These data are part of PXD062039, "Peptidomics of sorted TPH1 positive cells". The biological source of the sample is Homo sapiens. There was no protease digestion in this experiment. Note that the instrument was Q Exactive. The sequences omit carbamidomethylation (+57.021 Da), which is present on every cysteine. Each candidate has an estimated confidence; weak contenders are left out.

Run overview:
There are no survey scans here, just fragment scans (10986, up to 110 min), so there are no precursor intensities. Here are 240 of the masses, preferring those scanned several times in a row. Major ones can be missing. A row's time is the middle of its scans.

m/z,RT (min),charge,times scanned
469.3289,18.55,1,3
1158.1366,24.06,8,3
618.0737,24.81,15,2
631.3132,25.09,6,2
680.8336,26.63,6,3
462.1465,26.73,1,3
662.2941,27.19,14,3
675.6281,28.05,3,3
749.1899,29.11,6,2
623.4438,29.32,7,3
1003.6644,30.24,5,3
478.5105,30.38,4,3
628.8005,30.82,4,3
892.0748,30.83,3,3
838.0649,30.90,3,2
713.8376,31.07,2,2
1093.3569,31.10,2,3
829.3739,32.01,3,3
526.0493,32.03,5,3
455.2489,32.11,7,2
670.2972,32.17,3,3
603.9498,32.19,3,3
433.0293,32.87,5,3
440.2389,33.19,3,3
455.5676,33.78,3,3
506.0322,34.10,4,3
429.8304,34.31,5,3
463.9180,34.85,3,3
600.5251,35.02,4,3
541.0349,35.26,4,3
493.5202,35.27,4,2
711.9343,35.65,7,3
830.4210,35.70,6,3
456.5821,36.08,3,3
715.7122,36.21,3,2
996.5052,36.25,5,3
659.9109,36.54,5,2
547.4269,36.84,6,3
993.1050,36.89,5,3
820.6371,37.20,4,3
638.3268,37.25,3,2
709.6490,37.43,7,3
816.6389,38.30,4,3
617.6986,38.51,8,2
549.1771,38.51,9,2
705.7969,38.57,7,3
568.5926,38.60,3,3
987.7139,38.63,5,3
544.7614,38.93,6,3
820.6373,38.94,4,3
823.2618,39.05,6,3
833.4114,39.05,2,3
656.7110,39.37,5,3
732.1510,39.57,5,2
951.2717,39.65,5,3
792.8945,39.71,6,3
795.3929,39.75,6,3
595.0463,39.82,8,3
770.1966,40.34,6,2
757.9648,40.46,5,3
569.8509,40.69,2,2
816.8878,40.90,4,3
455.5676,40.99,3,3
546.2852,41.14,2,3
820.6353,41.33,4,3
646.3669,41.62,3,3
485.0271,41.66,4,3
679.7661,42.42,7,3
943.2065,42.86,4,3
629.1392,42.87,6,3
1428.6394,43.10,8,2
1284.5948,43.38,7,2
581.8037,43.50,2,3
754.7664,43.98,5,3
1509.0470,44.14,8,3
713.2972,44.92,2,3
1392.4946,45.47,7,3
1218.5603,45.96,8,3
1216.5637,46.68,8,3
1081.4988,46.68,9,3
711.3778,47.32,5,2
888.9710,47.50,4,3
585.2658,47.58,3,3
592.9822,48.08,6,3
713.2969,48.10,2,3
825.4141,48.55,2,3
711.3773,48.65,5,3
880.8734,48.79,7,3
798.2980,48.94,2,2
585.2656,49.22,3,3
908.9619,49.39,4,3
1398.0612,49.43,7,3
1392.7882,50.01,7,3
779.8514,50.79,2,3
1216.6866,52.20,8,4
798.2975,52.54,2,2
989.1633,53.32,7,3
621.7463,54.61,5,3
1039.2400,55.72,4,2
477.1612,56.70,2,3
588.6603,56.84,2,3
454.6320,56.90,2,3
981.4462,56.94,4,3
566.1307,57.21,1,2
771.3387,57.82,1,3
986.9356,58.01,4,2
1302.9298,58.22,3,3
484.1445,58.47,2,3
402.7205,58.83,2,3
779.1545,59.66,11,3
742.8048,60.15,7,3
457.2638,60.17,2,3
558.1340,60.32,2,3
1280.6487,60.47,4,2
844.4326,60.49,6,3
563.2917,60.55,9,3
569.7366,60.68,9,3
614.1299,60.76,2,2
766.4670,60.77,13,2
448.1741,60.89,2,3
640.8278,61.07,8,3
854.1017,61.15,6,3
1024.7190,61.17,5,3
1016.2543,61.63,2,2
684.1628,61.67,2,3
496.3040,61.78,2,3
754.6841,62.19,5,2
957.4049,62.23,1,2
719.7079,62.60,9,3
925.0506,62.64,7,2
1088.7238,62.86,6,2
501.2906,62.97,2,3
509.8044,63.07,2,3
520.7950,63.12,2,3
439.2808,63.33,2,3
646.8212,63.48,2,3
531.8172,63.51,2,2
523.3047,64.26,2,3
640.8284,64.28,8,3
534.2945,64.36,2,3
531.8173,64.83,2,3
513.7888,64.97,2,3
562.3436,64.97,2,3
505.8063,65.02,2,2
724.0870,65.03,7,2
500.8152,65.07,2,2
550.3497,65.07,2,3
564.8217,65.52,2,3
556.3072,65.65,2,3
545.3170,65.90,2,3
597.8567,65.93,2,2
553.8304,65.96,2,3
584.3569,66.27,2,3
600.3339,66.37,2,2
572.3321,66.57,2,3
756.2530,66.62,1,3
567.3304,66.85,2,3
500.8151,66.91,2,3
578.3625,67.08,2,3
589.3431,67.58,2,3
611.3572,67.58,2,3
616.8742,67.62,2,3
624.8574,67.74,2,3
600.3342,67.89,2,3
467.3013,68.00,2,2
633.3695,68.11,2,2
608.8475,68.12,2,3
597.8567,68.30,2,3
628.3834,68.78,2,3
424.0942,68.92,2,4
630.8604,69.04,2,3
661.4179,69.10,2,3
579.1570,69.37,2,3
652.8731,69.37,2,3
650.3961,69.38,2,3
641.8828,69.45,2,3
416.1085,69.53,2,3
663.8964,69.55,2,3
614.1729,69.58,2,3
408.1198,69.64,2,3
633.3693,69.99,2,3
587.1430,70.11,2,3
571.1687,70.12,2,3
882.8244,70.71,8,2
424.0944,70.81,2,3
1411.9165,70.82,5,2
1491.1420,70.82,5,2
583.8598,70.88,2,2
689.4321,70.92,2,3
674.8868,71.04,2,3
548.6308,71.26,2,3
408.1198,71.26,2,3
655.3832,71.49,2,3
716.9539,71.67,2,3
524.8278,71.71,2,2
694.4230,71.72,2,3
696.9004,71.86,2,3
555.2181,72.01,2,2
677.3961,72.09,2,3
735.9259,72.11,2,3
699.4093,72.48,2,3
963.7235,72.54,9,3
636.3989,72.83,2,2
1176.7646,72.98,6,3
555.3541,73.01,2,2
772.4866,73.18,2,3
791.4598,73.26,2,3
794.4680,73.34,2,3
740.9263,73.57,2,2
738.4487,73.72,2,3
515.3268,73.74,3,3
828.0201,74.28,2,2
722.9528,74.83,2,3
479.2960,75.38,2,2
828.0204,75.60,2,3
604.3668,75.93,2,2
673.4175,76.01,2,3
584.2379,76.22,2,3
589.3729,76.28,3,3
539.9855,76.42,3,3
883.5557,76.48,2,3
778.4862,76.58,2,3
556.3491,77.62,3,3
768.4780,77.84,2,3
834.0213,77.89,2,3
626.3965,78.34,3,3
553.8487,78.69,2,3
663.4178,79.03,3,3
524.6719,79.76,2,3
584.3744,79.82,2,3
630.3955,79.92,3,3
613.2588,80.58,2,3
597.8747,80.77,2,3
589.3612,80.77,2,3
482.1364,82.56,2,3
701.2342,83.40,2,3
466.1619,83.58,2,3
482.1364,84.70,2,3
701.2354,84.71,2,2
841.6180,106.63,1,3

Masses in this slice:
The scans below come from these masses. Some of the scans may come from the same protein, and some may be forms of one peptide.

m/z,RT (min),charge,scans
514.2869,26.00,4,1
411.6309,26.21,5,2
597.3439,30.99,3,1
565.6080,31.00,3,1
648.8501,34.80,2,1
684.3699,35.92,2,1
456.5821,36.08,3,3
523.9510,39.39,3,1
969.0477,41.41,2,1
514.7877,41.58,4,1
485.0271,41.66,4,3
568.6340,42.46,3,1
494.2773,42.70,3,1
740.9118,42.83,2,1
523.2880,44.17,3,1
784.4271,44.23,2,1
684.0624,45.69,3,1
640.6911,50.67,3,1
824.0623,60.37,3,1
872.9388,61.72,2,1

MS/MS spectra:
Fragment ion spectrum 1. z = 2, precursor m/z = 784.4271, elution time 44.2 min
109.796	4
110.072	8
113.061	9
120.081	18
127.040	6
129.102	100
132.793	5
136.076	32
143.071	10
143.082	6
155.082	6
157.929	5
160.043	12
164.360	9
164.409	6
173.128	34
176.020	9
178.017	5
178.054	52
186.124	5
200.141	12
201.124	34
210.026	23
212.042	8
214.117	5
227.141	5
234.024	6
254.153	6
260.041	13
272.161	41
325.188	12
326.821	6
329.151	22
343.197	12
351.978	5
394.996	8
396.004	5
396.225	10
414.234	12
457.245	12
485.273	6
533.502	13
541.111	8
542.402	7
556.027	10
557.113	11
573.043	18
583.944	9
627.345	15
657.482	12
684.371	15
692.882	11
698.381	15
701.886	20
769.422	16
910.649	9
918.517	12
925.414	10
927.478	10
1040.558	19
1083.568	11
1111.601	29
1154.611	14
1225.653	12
First choice: SLAAAAGKQELAKYF [confident]
From: Somatostatin (SST, P61278)
Fragment annotation: 120.08 imm. F, 136.08 imm. Y, 143.08 internal AA, 173.13 a2, 186.12 internal GK, 200.14 internal AK, 201.12 b2, 214.12 internal AAA, 254.15 b3-H2O, 272.16 b3, 325.19 b4-H2O, 329.15 y2, 343.20 b4, 396.23 b5-H2O, 414.23 b5, 457.25 y3, 485.27 b6, 684.37 y13^2+, 692.88 b14-H2O^2+, 701.89 b14^2+, 927.48 b10, 1040.56 b11, 1083.57 y9, 1111.60 b12, 1154.61 y10, 1225.65 y11

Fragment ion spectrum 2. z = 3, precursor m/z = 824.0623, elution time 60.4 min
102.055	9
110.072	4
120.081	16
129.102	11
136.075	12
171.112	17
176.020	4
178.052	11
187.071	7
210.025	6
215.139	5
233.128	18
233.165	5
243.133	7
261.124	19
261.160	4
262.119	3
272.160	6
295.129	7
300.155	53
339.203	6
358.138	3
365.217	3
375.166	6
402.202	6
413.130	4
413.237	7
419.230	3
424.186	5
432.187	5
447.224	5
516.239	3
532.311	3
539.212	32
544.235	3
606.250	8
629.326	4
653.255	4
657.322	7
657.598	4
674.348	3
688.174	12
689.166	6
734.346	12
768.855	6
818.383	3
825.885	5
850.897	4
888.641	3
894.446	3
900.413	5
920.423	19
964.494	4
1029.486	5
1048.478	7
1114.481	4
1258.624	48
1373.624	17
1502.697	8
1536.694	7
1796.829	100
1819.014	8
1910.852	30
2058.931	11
First choice: LGELFNPYYDPLQWKSSHFE [confident]
From: Secretogranin-1 (CHGB, P05060)
Fragment annotation: 102.06 imm. E, 110.07 imm. H, 120.08 imm. F, 136.08 imm. Y, 171.11 b2, 187.07 internal GE, 215.14 internal EL-CO, 233.13 internal PY-CO, 233.17 internal LF-CO, 243.13 internal EL, 261.12 internal PY, 261.16 internal LF, 262.12 internal FN, 272.16 a3, 295.13 y2, 300.16 b3, 339.20 internal PLQ, 375.17 internal NPY, 413.24 b4, 424.19 internal PYY, 432.19 y3, 447.22 internal GELF, 516.24 y8-NH3^2+, 539.21 internal PYYD, 606.25 y5, 657.32 b6-NH3, 674.35 b6, 734.35 y6, 768.86 y12^2+, 818.38 precursor-NH3^3+, 920.42 y7, 1029.49 y16^2+, 1048.48 y8, 1258.62 y10, 1373.62 y11, 1536.69 y12, 1796.83 y14, 1910.85 y15

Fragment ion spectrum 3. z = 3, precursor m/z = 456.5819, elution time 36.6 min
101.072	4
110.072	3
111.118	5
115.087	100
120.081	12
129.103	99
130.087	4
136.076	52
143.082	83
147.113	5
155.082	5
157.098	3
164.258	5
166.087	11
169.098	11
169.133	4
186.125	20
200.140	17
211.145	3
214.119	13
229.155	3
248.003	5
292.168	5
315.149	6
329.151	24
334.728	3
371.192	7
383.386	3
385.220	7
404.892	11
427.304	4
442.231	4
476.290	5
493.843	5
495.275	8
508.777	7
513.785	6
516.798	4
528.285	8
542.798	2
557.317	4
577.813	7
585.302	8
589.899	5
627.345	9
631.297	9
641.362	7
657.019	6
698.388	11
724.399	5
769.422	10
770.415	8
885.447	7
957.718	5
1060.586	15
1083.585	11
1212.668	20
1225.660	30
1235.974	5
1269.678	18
Against scan 1, the neutral mass is about 200.12 Da lighter. Shared peaks include scan 1's y2, y9 and y11. Moved by the same mass: that scan's b4 to 143.08 (b2 here), b5 to 214.12 (b3 here).
First choice: AAAAGKQELAKYF [confident]
From: Somatostatin (SST, P61278)
Fragment annotation: 101.07 imm. Q, 115.09 a2, 120.08 imm. F, 136.08 imm. Y, 143.08 b2, 166.09 y1, 186.13 a3, 200.14 internal AK, 214.12 b3, 292.17 internal KY, 329.15 y2, 371.19 internal QEL, 385.22 internal AGKQ, 442.23 internal QELA, 476.29 internal LAKY, 513.79 y8^2+, 528.29 y4, 577.81 y10^2+, 641.36 y5, 770.42 y6, 1083.59 y9, 1225.66 y11

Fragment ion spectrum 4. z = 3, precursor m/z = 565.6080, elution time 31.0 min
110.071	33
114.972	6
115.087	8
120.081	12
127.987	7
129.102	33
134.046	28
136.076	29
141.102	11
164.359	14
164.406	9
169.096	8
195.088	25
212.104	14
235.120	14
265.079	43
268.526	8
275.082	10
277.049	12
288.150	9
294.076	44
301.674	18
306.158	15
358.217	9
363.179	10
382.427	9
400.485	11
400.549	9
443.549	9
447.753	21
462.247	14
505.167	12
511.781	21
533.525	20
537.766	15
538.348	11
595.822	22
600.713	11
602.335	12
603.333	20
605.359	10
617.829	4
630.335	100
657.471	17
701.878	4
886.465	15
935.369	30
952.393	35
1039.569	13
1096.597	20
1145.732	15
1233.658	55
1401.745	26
First choice: APHGPGLIYRQPNCD [confident]
From: Alpha-2-HS-glycoprotein (AHSG, P02765)
Fragment annotation: 110.07 imm. H, 134.05 y1, 136.08 imm. Y, 141.10 a2, 169.10 b2, 195.09 internal HG, 212.10 internal PN, 235.12 internal PH, 275.08 internal NC, 288.15 b3-H2O, 294.08 y2, 306.16 b3, 363.18 b4, 505.17 y4, 595.82 b11^2+, 630.34 b7, 935.37 y7-NH3, 952.39 y7, 1401.75 b13

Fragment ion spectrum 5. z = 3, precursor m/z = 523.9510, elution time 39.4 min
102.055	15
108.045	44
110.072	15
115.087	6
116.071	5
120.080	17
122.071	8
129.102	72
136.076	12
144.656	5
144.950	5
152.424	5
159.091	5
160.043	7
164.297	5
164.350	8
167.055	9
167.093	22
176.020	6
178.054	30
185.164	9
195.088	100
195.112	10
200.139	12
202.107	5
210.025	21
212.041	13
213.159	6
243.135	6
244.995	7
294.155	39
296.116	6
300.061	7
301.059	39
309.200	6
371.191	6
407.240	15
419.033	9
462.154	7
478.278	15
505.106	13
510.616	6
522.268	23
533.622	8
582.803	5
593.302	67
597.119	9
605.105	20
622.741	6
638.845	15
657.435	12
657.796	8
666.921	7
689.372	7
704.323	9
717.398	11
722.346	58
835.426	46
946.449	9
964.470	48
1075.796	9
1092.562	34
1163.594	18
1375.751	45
First choice: GHVLAKELEAFREA [confident]
From: Insulin-like growth factor 2 (IGF2, P01344)
Fragment annotation: 102.06 imm. E, 110.07 imm. H, 120.08 imm. F, 167.09 a2, 185.16 internal VL-CO, 195.09 b2, 200.14 internal AK, 213.16 internal VL, 243.14 internal EL, 294.16 b3, 407.24 b4, 478.28 b5, 522.27 y4, 593.30 y5, 638.85 y11^2+, 717.40 b7-H2O, 722.35 y6, 835.43 y7, 946.45 y8-H2O, 964.47 y8, 1092.56 y9, 1163.59 y10, 1375.75 y12

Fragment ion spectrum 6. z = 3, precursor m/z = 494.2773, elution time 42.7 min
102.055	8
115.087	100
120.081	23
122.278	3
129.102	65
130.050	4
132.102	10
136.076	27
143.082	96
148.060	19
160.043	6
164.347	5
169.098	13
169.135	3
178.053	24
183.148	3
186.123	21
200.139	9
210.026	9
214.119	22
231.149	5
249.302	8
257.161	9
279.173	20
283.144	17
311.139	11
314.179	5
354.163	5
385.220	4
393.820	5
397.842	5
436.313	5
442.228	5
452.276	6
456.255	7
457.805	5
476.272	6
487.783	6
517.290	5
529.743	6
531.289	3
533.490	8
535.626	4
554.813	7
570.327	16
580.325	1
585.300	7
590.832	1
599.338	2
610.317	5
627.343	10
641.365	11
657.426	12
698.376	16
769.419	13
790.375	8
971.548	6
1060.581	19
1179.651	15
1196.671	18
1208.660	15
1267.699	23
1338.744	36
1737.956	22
Against scan 3, the neutral mass is about 113.09 Da heavier. Shared peaks include scan 3's b2 and b3. Shifted by that mass: that scan's y1 to 279.17 (y2 here), y2 to 442.23 (y3 here), y4 to 641.37 (y5 here), y9 to 1196.67 (y10 here), y11 to 1338.74 (y12 here).
First choice: AAAAGKQELAKYFL [confident]
From: Somatostatin (SST, P61278)
Fragment annotation: 102.06 imm. E, 115.09 a2, 120.08 imm. F, 132.10 y1, 136.08 imm. Y, 143.08 b2, 186.12 a3, 200.14 internal AK, 214.12 b3, 257.16 internal KQ, 279.17 y2, 283.14 internal YF-CO, 311.14 internal YF, 385.22 internal AGKQ, 442.23 y3, 456.26 b10^2+, 570.33 y4, 580.33 b7-H2O, 641.37 y5, 1179.65 y10-NH3, 1196.67 y10, 1267.70 y11, 1338.74 y12

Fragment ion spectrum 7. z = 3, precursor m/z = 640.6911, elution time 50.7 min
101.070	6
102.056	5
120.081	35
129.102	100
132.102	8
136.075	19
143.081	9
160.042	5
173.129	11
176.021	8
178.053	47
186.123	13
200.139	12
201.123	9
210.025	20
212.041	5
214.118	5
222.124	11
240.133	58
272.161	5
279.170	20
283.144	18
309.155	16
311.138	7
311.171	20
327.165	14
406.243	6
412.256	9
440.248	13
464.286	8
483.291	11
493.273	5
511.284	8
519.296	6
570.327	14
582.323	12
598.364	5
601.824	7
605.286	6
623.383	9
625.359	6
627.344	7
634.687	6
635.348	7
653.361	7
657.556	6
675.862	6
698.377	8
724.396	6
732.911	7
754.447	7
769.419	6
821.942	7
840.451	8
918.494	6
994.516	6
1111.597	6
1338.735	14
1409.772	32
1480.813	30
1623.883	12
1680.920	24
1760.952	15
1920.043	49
Against scan 6, the neutral mass is about 439.24 Da heavier. The peaks in common include scan 6's y1, y2, y4 and y12. Moved by the same mass, divided by the ion's charge: that scan's b2 to 582.32 (b6 here), b3 to 653.36 (b7 here), b10^2+ to 675.86 (b14^2+ here).
First choice: (pyro)-QKSLAAAAGKQELAKYFL [confident]
From: Somatostatin (SST, P61278)
Fragment annotation: 101.07 imm. Q, 102.06 imm. E, 120.08 imm. F, 132.10 y1, 136.08 imm. Y, 143.08 internal AA, 173.13 internal SL-CO, 186.12 internal GK, 200.14 internal AK, 201.12 internal SL, 214.12 internal AAA, 222.12 b2-H2O, 240.13 b2, 272.16 internal SLA, 279.17 y2, 283.14 internal YF-CO, 309.16 b3-H2O, 311.14 internal YF, 327.17 b3, 412.26 a4, 440.25 b4, 483.29 a5, 493.27 b5-H2O, 511.28 b5, 570.33 y4, 582.32 b6, 634.69 precursor-H2O^3+, 635.35 b7-H2O, 653.36 b7, 675.86 b14^2+, 724.40 b8, 754.45 y6, 994.52 y8-NH3, 1338.74 y12, 1409.77 y13, 1480.81 y14, 1623.88 b16-H2O, 1680.92 y16, 1920.04 precursor

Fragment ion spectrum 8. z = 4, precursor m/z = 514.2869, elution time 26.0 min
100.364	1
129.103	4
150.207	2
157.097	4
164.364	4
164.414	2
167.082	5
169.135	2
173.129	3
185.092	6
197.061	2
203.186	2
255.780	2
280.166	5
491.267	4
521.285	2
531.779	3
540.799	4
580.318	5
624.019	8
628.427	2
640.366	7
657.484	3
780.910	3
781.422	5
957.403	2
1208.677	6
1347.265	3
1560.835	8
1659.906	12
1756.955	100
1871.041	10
First choice: PSLPVGSHAKVSSPQPRGPR [probable]
From: Gastric inhibitory polypeptide (GIP, P09681)
Fragment annotation: 157.10 a2, 167.08 b2-H2O, 185.09 b2, 280.17 b3-H2O, 491.27 y9^2+, 540.80 y10^2+, 624.02 y18^3+, 640.37 y12^2+, 1208.68 y11, 1560.84 y15, 1659.91 y16, 1756.96 y17

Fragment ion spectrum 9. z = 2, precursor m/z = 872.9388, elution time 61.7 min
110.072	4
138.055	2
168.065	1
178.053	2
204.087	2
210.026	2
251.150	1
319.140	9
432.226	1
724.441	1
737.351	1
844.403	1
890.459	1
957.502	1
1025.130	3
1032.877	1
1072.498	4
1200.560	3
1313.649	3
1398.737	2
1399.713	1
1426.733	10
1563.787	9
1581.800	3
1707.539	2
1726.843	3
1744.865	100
First choice: (pyro)-QYDRVAQLDQLLHY [probable]
From: Secretogranin-1 (CHGB, P05060)
Fragment annotation: 110.07 imm. H, 319.14 y2, 432.23 y3, 844.40 b7, 1072.50 b9, 1200.56 b10, 1313.65 b11, 1398.74 a12, 1426.73 b12, 1563.79 b13, 1744.87 precursor

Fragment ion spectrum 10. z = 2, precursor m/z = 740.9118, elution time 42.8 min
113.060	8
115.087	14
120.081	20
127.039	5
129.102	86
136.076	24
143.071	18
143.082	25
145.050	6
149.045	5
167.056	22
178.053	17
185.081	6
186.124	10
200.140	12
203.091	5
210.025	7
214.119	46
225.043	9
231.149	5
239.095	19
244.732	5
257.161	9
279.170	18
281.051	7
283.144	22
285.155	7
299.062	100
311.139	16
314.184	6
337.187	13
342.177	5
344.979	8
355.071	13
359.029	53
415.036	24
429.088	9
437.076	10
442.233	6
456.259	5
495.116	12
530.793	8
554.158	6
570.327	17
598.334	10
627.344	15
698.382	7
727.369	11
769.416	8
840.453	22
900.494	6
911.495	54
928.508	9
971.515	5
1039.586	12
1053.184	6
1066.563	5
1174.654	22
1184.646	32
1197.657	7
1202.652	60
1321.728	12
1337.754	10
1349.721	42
The same neutral mass as scan 6, at another charge and at about the same time. Recurring here: scan 6's b2, b3, y2, y3 and y4.
First choice: AAAAGKQELAKYFL [confident]
From: Somatostatin (SST, P61278)
Fragment annotation: 115.09 a2, 120.08 imm. F, 136.08 imm. Y, 143.08 b2, 186.12 a3, 200.14 internal AK, 214.12 b3, 257.16 a4, 279.17 y2, 283.14 internal YF-CO, 285.16 b4, 311.14 internal YF, 314.18 a5, 342.18 b5, 442.23 y3, 570.33 y4, 598.33 b7, 727.37 b8, 840.45 b9, 911.50 b10, 1039.59 b11, 1174.65 a12, 1184.65 b12-H2O, 1202.65 b12, 1321.73 y12-NH3, 1349.72 b13

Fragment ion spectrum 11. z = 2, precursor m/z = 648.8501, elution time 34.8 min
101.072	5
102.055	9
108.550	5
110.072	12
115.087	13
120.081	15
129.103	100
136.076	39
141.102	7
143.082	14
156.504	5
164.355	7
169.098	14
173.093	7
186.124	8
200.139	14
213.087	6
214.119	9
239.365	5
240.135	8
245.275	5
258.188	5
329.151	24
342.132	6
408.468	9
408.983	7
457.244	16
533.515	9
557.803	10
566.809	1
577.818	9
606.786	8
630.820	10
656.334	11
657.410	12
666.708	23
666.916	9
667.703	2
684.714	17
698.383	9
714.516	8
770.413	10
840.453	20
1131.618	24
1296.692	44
Compared with scan 3, the neutral mass is about 71.04 Da lighter. The peaks in common include scan 3's b2, b3, y2, y6 and y10^2+. Moved by the same mass: that scan's y4 to 457.24 (y3 here).
First choice: AAAGKQELAKYF [confident]
From: Somatostatin (SST, P61278)
Fragment annotation: 101.07 imm. Q, 102.06 imm. E, 115.09 a2, 120.08 imm. F, 136.08 imm. Y, 143.08 b2, 186.12 a3, 214.12 b3, 329.15 y2, 457.24 y3, 557.80 b11-NH3^2+, 577.82 y10^2+, 656.33 b7, 770.41 y6, 840.45 b9, 1131.62 b11, 1296.69 precursor

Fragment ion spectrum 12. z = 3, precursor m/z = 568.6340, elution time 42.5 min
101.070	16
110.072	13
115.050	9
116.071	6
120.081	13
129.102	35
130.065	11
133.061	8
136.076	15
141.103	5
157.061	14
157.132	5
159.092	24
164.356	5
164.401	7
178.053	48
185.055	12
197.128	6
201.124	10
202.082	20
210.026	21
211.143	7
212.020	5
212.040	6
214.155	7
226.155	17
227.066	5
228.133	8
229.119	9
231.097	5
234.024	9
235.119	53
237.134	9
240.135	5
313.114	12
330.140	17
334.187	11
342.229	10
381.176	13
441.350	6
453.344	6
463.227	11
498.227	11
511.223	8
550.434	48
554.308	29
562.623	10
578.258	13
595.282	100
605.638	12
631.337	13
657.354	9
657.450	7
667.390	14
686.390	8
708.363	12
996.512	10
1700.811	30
First choice: SNQLPKAAWIPHVEN [confident]
From: Secretogranin-2 (SCG2, P13521)
Fragment annotation: 101.07 imm. Q, 110.07 imm. H, 115.05 y1-H2O, 133.06 y1, 159.09 imm. W, 185.06 b2-NH3, 202.08 b2, 313.11 b3-NH3, 330.14 b3, 334.19 internal PHV, 463.23 internal PHVE, 498.23 y4, 554.31 internal PKAAW, 562.62 precursor-H2O^3+, 578.26 y5-NH3, 595.28 y5, 631.34 y11^2+, 667.39 internal PKAAWI, 708.36 y6, 996.51 b9

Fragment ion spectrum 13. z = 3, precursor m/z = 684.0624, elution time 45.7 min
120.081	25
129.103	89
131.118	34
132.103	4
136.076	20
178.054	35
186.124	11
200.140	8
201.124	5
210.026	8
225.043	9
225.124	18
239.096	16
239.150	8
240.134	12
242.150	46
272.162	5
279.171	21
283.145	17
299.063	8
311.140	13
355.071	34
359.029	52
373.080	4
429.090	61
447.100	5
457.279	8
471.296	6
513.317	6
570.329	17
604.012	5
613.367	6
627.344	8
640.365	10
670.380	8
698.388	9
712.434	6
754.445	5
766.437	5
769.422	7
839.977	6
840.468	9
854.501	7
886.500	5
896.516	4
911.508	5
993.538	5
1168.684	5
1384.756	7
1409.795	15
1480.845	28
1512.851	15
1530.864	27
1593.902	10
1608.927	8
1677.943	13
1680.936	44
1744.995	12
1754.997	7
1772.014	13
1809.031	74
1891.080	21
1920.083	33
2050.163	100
Against scan 6, this peptide measures about 569.36 Da heavier. Recurring here: that scan's y1, y2 and y4. Moved by the same mass: that scan's b2 to 712.43 (b7 here).
First choice: LQKSLAAAAGKQELAKYFL [confident]
From: Somatostatin (SST, P61278)
Fragment annotation: 120.08 imm. F, 132.10 y1, 136.08 imm. Y, 225.12 b2-NH3, 242.15 b2, 272.16 internal SLA, 279.17 y2, 457.28 b4, 570.33 y4, 640.37 b13-NH3^2+, 712.43 b7, 754.45 y6, 766.44 b8-NH3, 854.50 b9, 886.50 b17^2+, 896.52 y17-NH3^2+, 993.54 y8-H2O, 1409.80 b14, 1480.85 b15, 1593.90 y15, 1608.93 b16, 1680.94 y16, 1755.00 b17-NH3, 1772.01 b17, 1809.03 y17, 1920.08 y18-NH3, 2050.16 precursor

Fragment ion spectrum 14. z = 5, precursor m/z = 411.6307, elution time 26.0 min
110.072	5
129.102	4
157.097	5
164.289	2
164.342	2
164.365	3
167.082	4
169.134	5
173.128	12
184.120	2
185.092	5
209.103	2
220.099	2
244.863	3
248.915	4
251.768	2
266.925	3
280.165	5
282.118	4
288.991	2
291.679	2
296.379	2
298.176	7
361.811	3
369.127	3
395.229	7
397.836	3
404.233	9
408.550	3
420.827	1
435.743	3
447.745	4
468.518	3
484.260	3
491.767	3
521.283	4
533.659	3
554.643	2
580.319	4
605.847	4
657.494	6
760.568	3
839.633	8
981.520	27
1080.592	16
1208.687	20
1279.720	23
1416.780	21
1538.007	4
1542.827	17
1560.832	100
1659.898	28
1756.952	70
The same neutral mass as scan 8, at another charge and at about the same time. Shared peaks include scan 8's b2, y11, y15, y16 and y17.
First choice: PSLPVGSHAKVSSPQPRGPR [confident]
From: Gastric inhibitory polypeptide (GIP, P09681)
Fragment annotation: 110.07 imm. H, 157.10 a2, 167.08 b2-H2O, 185.09 b2, 209.10 internal HA, 280.17 b3-H2O, 282.12 internal GSH, 291.68 y5^2+, 298.18 b3, 395.23 b4, 404.23 y7^2+, 447.75 y8^2+, 981.52 y9, 1080.59 y10, 1208.69 y11, 1279.72 y12, 1416.78 y13, 1542.83 y15-H2O, 1560.83 y15, 1659.90 y16, 1756.95 y17

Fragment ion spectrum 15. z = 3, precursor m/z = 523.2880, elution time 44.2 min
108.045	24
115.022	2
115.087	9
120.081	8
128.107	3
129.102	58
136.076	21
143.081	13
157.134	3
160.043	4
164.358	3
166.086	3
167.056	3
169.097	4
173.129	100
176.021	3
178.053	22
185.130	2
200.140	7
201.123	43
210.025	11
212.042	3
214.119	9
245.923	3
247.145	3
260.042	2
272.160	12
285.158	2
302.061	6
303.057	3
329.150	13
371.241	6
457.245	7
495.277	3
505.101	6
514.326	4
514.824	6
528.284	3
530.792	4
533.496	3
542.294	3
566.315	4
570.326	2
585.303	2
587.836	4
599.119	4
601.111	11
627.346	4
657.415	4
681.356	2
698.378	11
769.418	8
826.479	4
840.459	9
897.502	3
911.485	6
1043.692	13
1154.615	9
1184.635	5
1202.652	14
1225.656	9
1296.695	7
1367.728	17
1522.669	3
The same neutral mass as scan 1, in a different charge state and at about the same time. Recurring here: scan 1's b2, b3, y2, y3, y10 and y11.
First choice: SLAAAAGKQELAKYF [confident]
From: Somatostatin (SST, P61278)
Fragment annotation: 115.09 internal AA-CO, 120.08 imm. F, 136.08 imm. Y, 143.08 internal AA, 157.13 internal LA-CO, 166.09 y1, 173.13 a2, 185.13 internal LA, 200.14 internal AK, 201.12 b2, 214.12 internal AAA, 272.16 b3, 285.16 internal AAAA, 329.15 y2, 457.25 y3, 528.28 y4, 542.29 b7, 1154.62 y10, 1225.66 y11, 1296.70 y12, 1367.73 y13

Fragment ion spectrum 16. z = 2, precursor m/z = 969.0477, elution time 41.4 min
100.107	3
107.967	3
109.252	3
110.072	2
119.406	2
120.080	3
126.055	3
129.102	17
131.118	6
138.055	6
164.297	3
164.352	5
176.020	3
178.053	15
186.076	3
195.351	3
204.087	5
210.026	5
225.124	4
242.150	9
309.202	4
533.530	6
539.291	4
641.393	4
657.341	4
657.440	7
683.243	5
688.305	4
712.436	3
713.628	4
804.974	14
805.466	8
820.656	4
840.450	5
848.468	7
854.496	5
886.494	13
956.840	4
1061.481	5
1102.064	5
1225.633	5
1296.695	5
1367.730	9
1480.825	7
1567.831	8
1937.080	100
Relative to scan 13, the neutral mass is about 113.08 Da lighter. Shared peaks include that scan's b2, b7, b9, b15 and b17^2+. Moved by the same mass: scan 13's y16 to 1567.83 (y15 here).
First choice: LQKSLAAAAGKQELAKYF [confident]
From: Somatostatin (SST, P61278)
Fragment annotation: 120.08 imm. F, 225.12 b2-NH3, 242.15 b2, 641.39 b6, 712.44 b7, 804.97 b16^2+, 848.47 y16^2+, 854.50 b9, 886.49 b17^2+, 1225.63 y11, 1296.70 y12, 1367.73 y13, 1480.83 b15, 1567.83 y15, 1937.08 precursor

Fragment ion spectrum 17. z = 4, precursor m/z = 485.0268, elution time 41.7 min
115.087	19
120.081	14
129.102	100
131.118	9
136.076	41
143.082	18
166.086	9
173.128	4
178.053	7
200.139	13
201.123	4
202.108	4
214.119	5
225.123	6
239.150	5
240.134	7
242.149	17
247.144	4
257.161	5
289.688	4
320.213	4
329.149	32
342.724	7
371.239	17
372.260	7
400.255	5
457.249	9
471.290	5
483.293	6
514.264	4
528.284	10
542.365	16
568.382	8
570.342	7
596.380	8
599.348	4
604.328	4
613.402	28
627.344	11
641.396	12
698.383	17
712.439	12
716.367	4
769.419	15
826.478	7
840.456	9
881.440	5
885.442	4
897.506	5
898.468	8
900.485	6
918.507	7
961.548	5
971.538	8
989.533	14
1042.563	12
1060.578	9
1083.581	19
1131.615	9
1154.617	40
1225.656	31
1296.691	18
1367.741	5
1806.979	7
Same neutral mass as scan 16, in a different charge state and at about the same time. The peaks in common include scan 16's b2, b6, b7, y11, y12 and y13.
First choice: LQKSLAAAAGKQELAKYF [confident]
From: Somatostatin (SST, P61278)
Fragment annotation: 120.08 imm. F, 136.08 imm. Y, 166.09 y1, 214.12 internal AAA, 225.12 b2-NH3, 242.15 b2, 257.16 internal AGK, 329.15 y2, 400.26 internal KSLA, 457.25 y3, 528.28 y4, 604.33 y11-H2O^2+, 613.40 a6, 641.40 b6, 712.44 b7, 881.44 y7-NH3, 898.47 y7, 1083.58 y9, 1154.62 y10, 1225.66 y11, 1296.69 y12, 1367.74 y13, 1806.98 y17-NH3

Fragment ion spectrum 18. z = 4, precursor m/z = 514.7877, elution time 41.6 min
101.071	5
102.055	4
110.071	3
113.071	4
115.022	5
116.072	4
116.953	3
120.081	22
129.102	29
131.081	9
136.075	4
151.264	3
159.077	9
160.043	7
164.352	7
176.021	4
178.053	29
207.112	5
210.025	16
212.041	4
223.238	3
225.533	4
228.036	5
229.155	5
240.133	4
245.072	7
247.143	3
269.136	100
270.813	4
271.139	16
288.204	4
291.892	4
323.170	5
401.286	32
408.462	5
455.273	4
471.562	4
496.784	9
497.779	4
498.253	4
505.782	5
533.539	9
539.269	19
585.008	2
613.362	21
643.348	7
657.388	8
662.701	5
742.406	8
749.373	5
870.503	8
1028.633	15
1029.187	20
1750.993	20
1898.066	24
First choice: ASFQRNQLLQKEPDLRL [probable]
From: Secretogranin-2 (SCG2, P13521)
Fragment annotation: 101.07 imm. Q, 102.06 imm. E, 120.08 imm. F, 131.08 a2, 159.08 b2, 288.20 y2, 401.29 y3, 613.36 y5, 742.41 y6, 870.50 y7, 1750.99 y14, 1898.07 y15

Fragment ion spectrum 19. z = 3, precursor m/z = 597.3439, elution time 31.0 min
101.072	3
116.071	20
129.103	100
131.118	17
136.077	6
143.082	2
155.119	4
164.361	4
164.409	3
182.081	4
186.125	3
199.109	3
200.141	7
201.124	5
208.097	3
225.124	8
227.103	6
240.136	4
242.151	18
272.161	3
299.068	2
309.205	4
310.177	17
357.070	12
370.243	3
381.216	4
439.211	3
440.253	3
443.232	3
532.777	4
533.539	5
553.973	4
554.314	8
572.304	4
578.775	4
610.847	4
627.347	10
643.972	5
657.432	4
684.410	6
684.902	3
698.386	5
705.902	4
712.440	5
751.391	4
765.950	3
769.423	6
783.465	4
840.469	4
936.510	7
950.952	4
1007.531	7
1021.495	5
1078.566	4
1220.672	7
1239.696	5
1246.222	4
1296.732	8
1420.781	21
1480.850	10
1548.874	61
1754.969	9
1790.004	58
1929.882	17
Relative to scan 17, the neutral mass is about 147.07 Da lighter. Recurring here: scan 17's b2 and b7. Moved by the same mass: scan 17's y2 to 182.08 (y1 here), y3 to 310.18 (y2 here), y4 to 381.22 (y3 here), y7 to 751.39 (y6 here), y9 to 936.51 (y8 here).
First choice: LQKSLAAAAGKQELAKY [confident]
From: Somatostatin (SST, P61278)
Fragment annotation: 101.07 imm. Q, 136.08 imm. Y, 182.08 y1, 225.12 b2-NH3, 242.15 b2, 272.16 internal SLA, 310.18 y2, 370.24 b3, 381.22 y3, 440.25 y7^2+, 610.85 y12^2+, 712.44 b7, 751.39 y6, 765.95 y15-H2O^2+, 783.47 b8, 936.51 y8, 1220.67 y12, 1296.73 b13, 1420.78 y14, 1480.85 b15, 1548.87 y15

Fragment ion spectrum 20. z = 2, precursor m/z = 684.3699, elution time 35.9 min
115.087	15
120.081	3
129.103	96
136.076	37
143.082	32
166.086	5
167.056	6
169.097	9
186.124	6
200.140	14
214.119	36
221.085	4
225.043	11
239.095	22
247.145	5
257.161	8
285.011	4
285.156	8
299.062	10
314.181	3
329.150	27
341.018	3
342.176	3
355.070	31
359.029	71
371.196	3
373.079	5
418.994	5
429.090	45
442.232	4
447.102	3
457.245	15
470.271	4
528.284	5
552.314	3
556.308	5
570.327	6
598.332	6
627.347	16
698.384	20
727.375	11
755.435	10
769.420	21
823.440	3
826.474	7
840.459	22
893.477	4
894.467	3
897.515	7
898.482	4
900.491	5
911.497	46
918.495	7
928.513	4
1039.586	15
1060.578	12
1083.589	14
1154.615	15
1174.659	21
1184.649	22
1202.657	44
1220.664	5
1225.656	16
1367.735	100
Same neutral mass as scan 3, in a different charge state. Shared peaks include scan 3's b2, b3, y1, y2, y4, y9 and y11.
First choice: AAAAGKQELAKYF [confident]
From: Somatostatin (SST, P61278)
Fragment annotation: 115.09 a2, 120.08 imm. F, 136.08 imm. Y, 143.08 b2, 166.09 y1, 186.12 a3, 200.14 internal AK, 214.12 b3, 257.16 a4, 285.16 b4, 314.18 a5, 329.15 y2, 342.18 b5, 442.23 internal QELA, 457.25 y3, 470.27 b6, 528.28 y4, 598.33 b7, 727.38 b8, 823.44 b9-NH3, 840.46 b9, 893.48 b10-H2O, 894.47 b10-NH3, 911.50 b10, 1039.59 b11, 1083.59 y9, 1154.62 y10, 1174.66 a12, 1184.65 b12-H2O, 1202.66 b12, 1225.66 y11, 1367.74 precursor

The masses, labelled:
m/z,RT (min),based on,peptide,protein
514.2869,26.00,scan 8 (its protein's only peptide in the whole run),PSLPVGSHAKVSSPQPRGPR,GIP (rests on one peptide)
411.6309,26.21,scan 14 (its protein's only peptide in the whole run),PSLPVGSHAKVSSPQPRGPR,GIP (rests on one peptide)
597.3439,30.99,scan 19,LQKSLAAAAGKQELAKY,SST
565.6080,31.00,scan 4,APHGPGLIYRQPNCD,AHSG
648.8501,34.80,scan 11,AAAGKQELAKYF,SST
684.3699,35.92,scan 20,AAAAGKQELAKYF,SST
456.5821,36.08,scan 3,AAAAGKQELAKYF,SST
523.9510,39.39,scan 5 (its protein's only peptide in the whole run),GHVLAKELEAFREA,IGF2 (rests on one peptide)
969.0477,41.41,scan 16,LQKSLAAAAGKQELAKYF,SST
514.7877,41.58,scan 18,ASFQRNQLLQKEPDLRL,SCG2
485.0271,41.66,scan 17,LQKSLAAAAGKQELAKYF,SST
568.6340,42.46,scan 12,SNQLPKAAWIPHVEN,SCG2
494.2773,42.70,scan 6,AAAAGKQELAKYFL,SST
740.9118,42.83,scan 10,AAAAGKQELAKYFL,SST
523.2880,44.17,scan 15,SLAAAAGKQELAKYF,SST
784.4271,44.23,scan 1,SLAAAAGKQELAKYF,SST
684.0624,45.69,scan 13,LQKSLAAAAGKQELAKYFL,SST
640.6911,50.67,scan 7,(pyro)-QKSLAAAAGKQELAKYFL,SST
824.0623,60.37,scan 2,LGELFNPYYDPLQWKSSHFE,CHGB
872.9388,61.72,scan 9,(pyro)-QYDRVAQLDQLLHY,CHGB

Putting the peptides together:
- Scans 1, 3, 6, 7, 10, 11, 13, 15, 16, 17, 19 and 20: 8 peptides of Somatostatin (SST, P61278). These scans cover residues 35-53 of its 116 residues.
- Scans 2 and 9: 2 peptides of Secretogranin-1 (CHGB, P05060). These scans cover residues 518-537 and 600-613 of its 677 residues.
- Scans 12 and 18: 2 peptides of Secretogranin-2 (SCG2, P13521). These scans cover residues 28-44 and 475-489 of its 617 residues.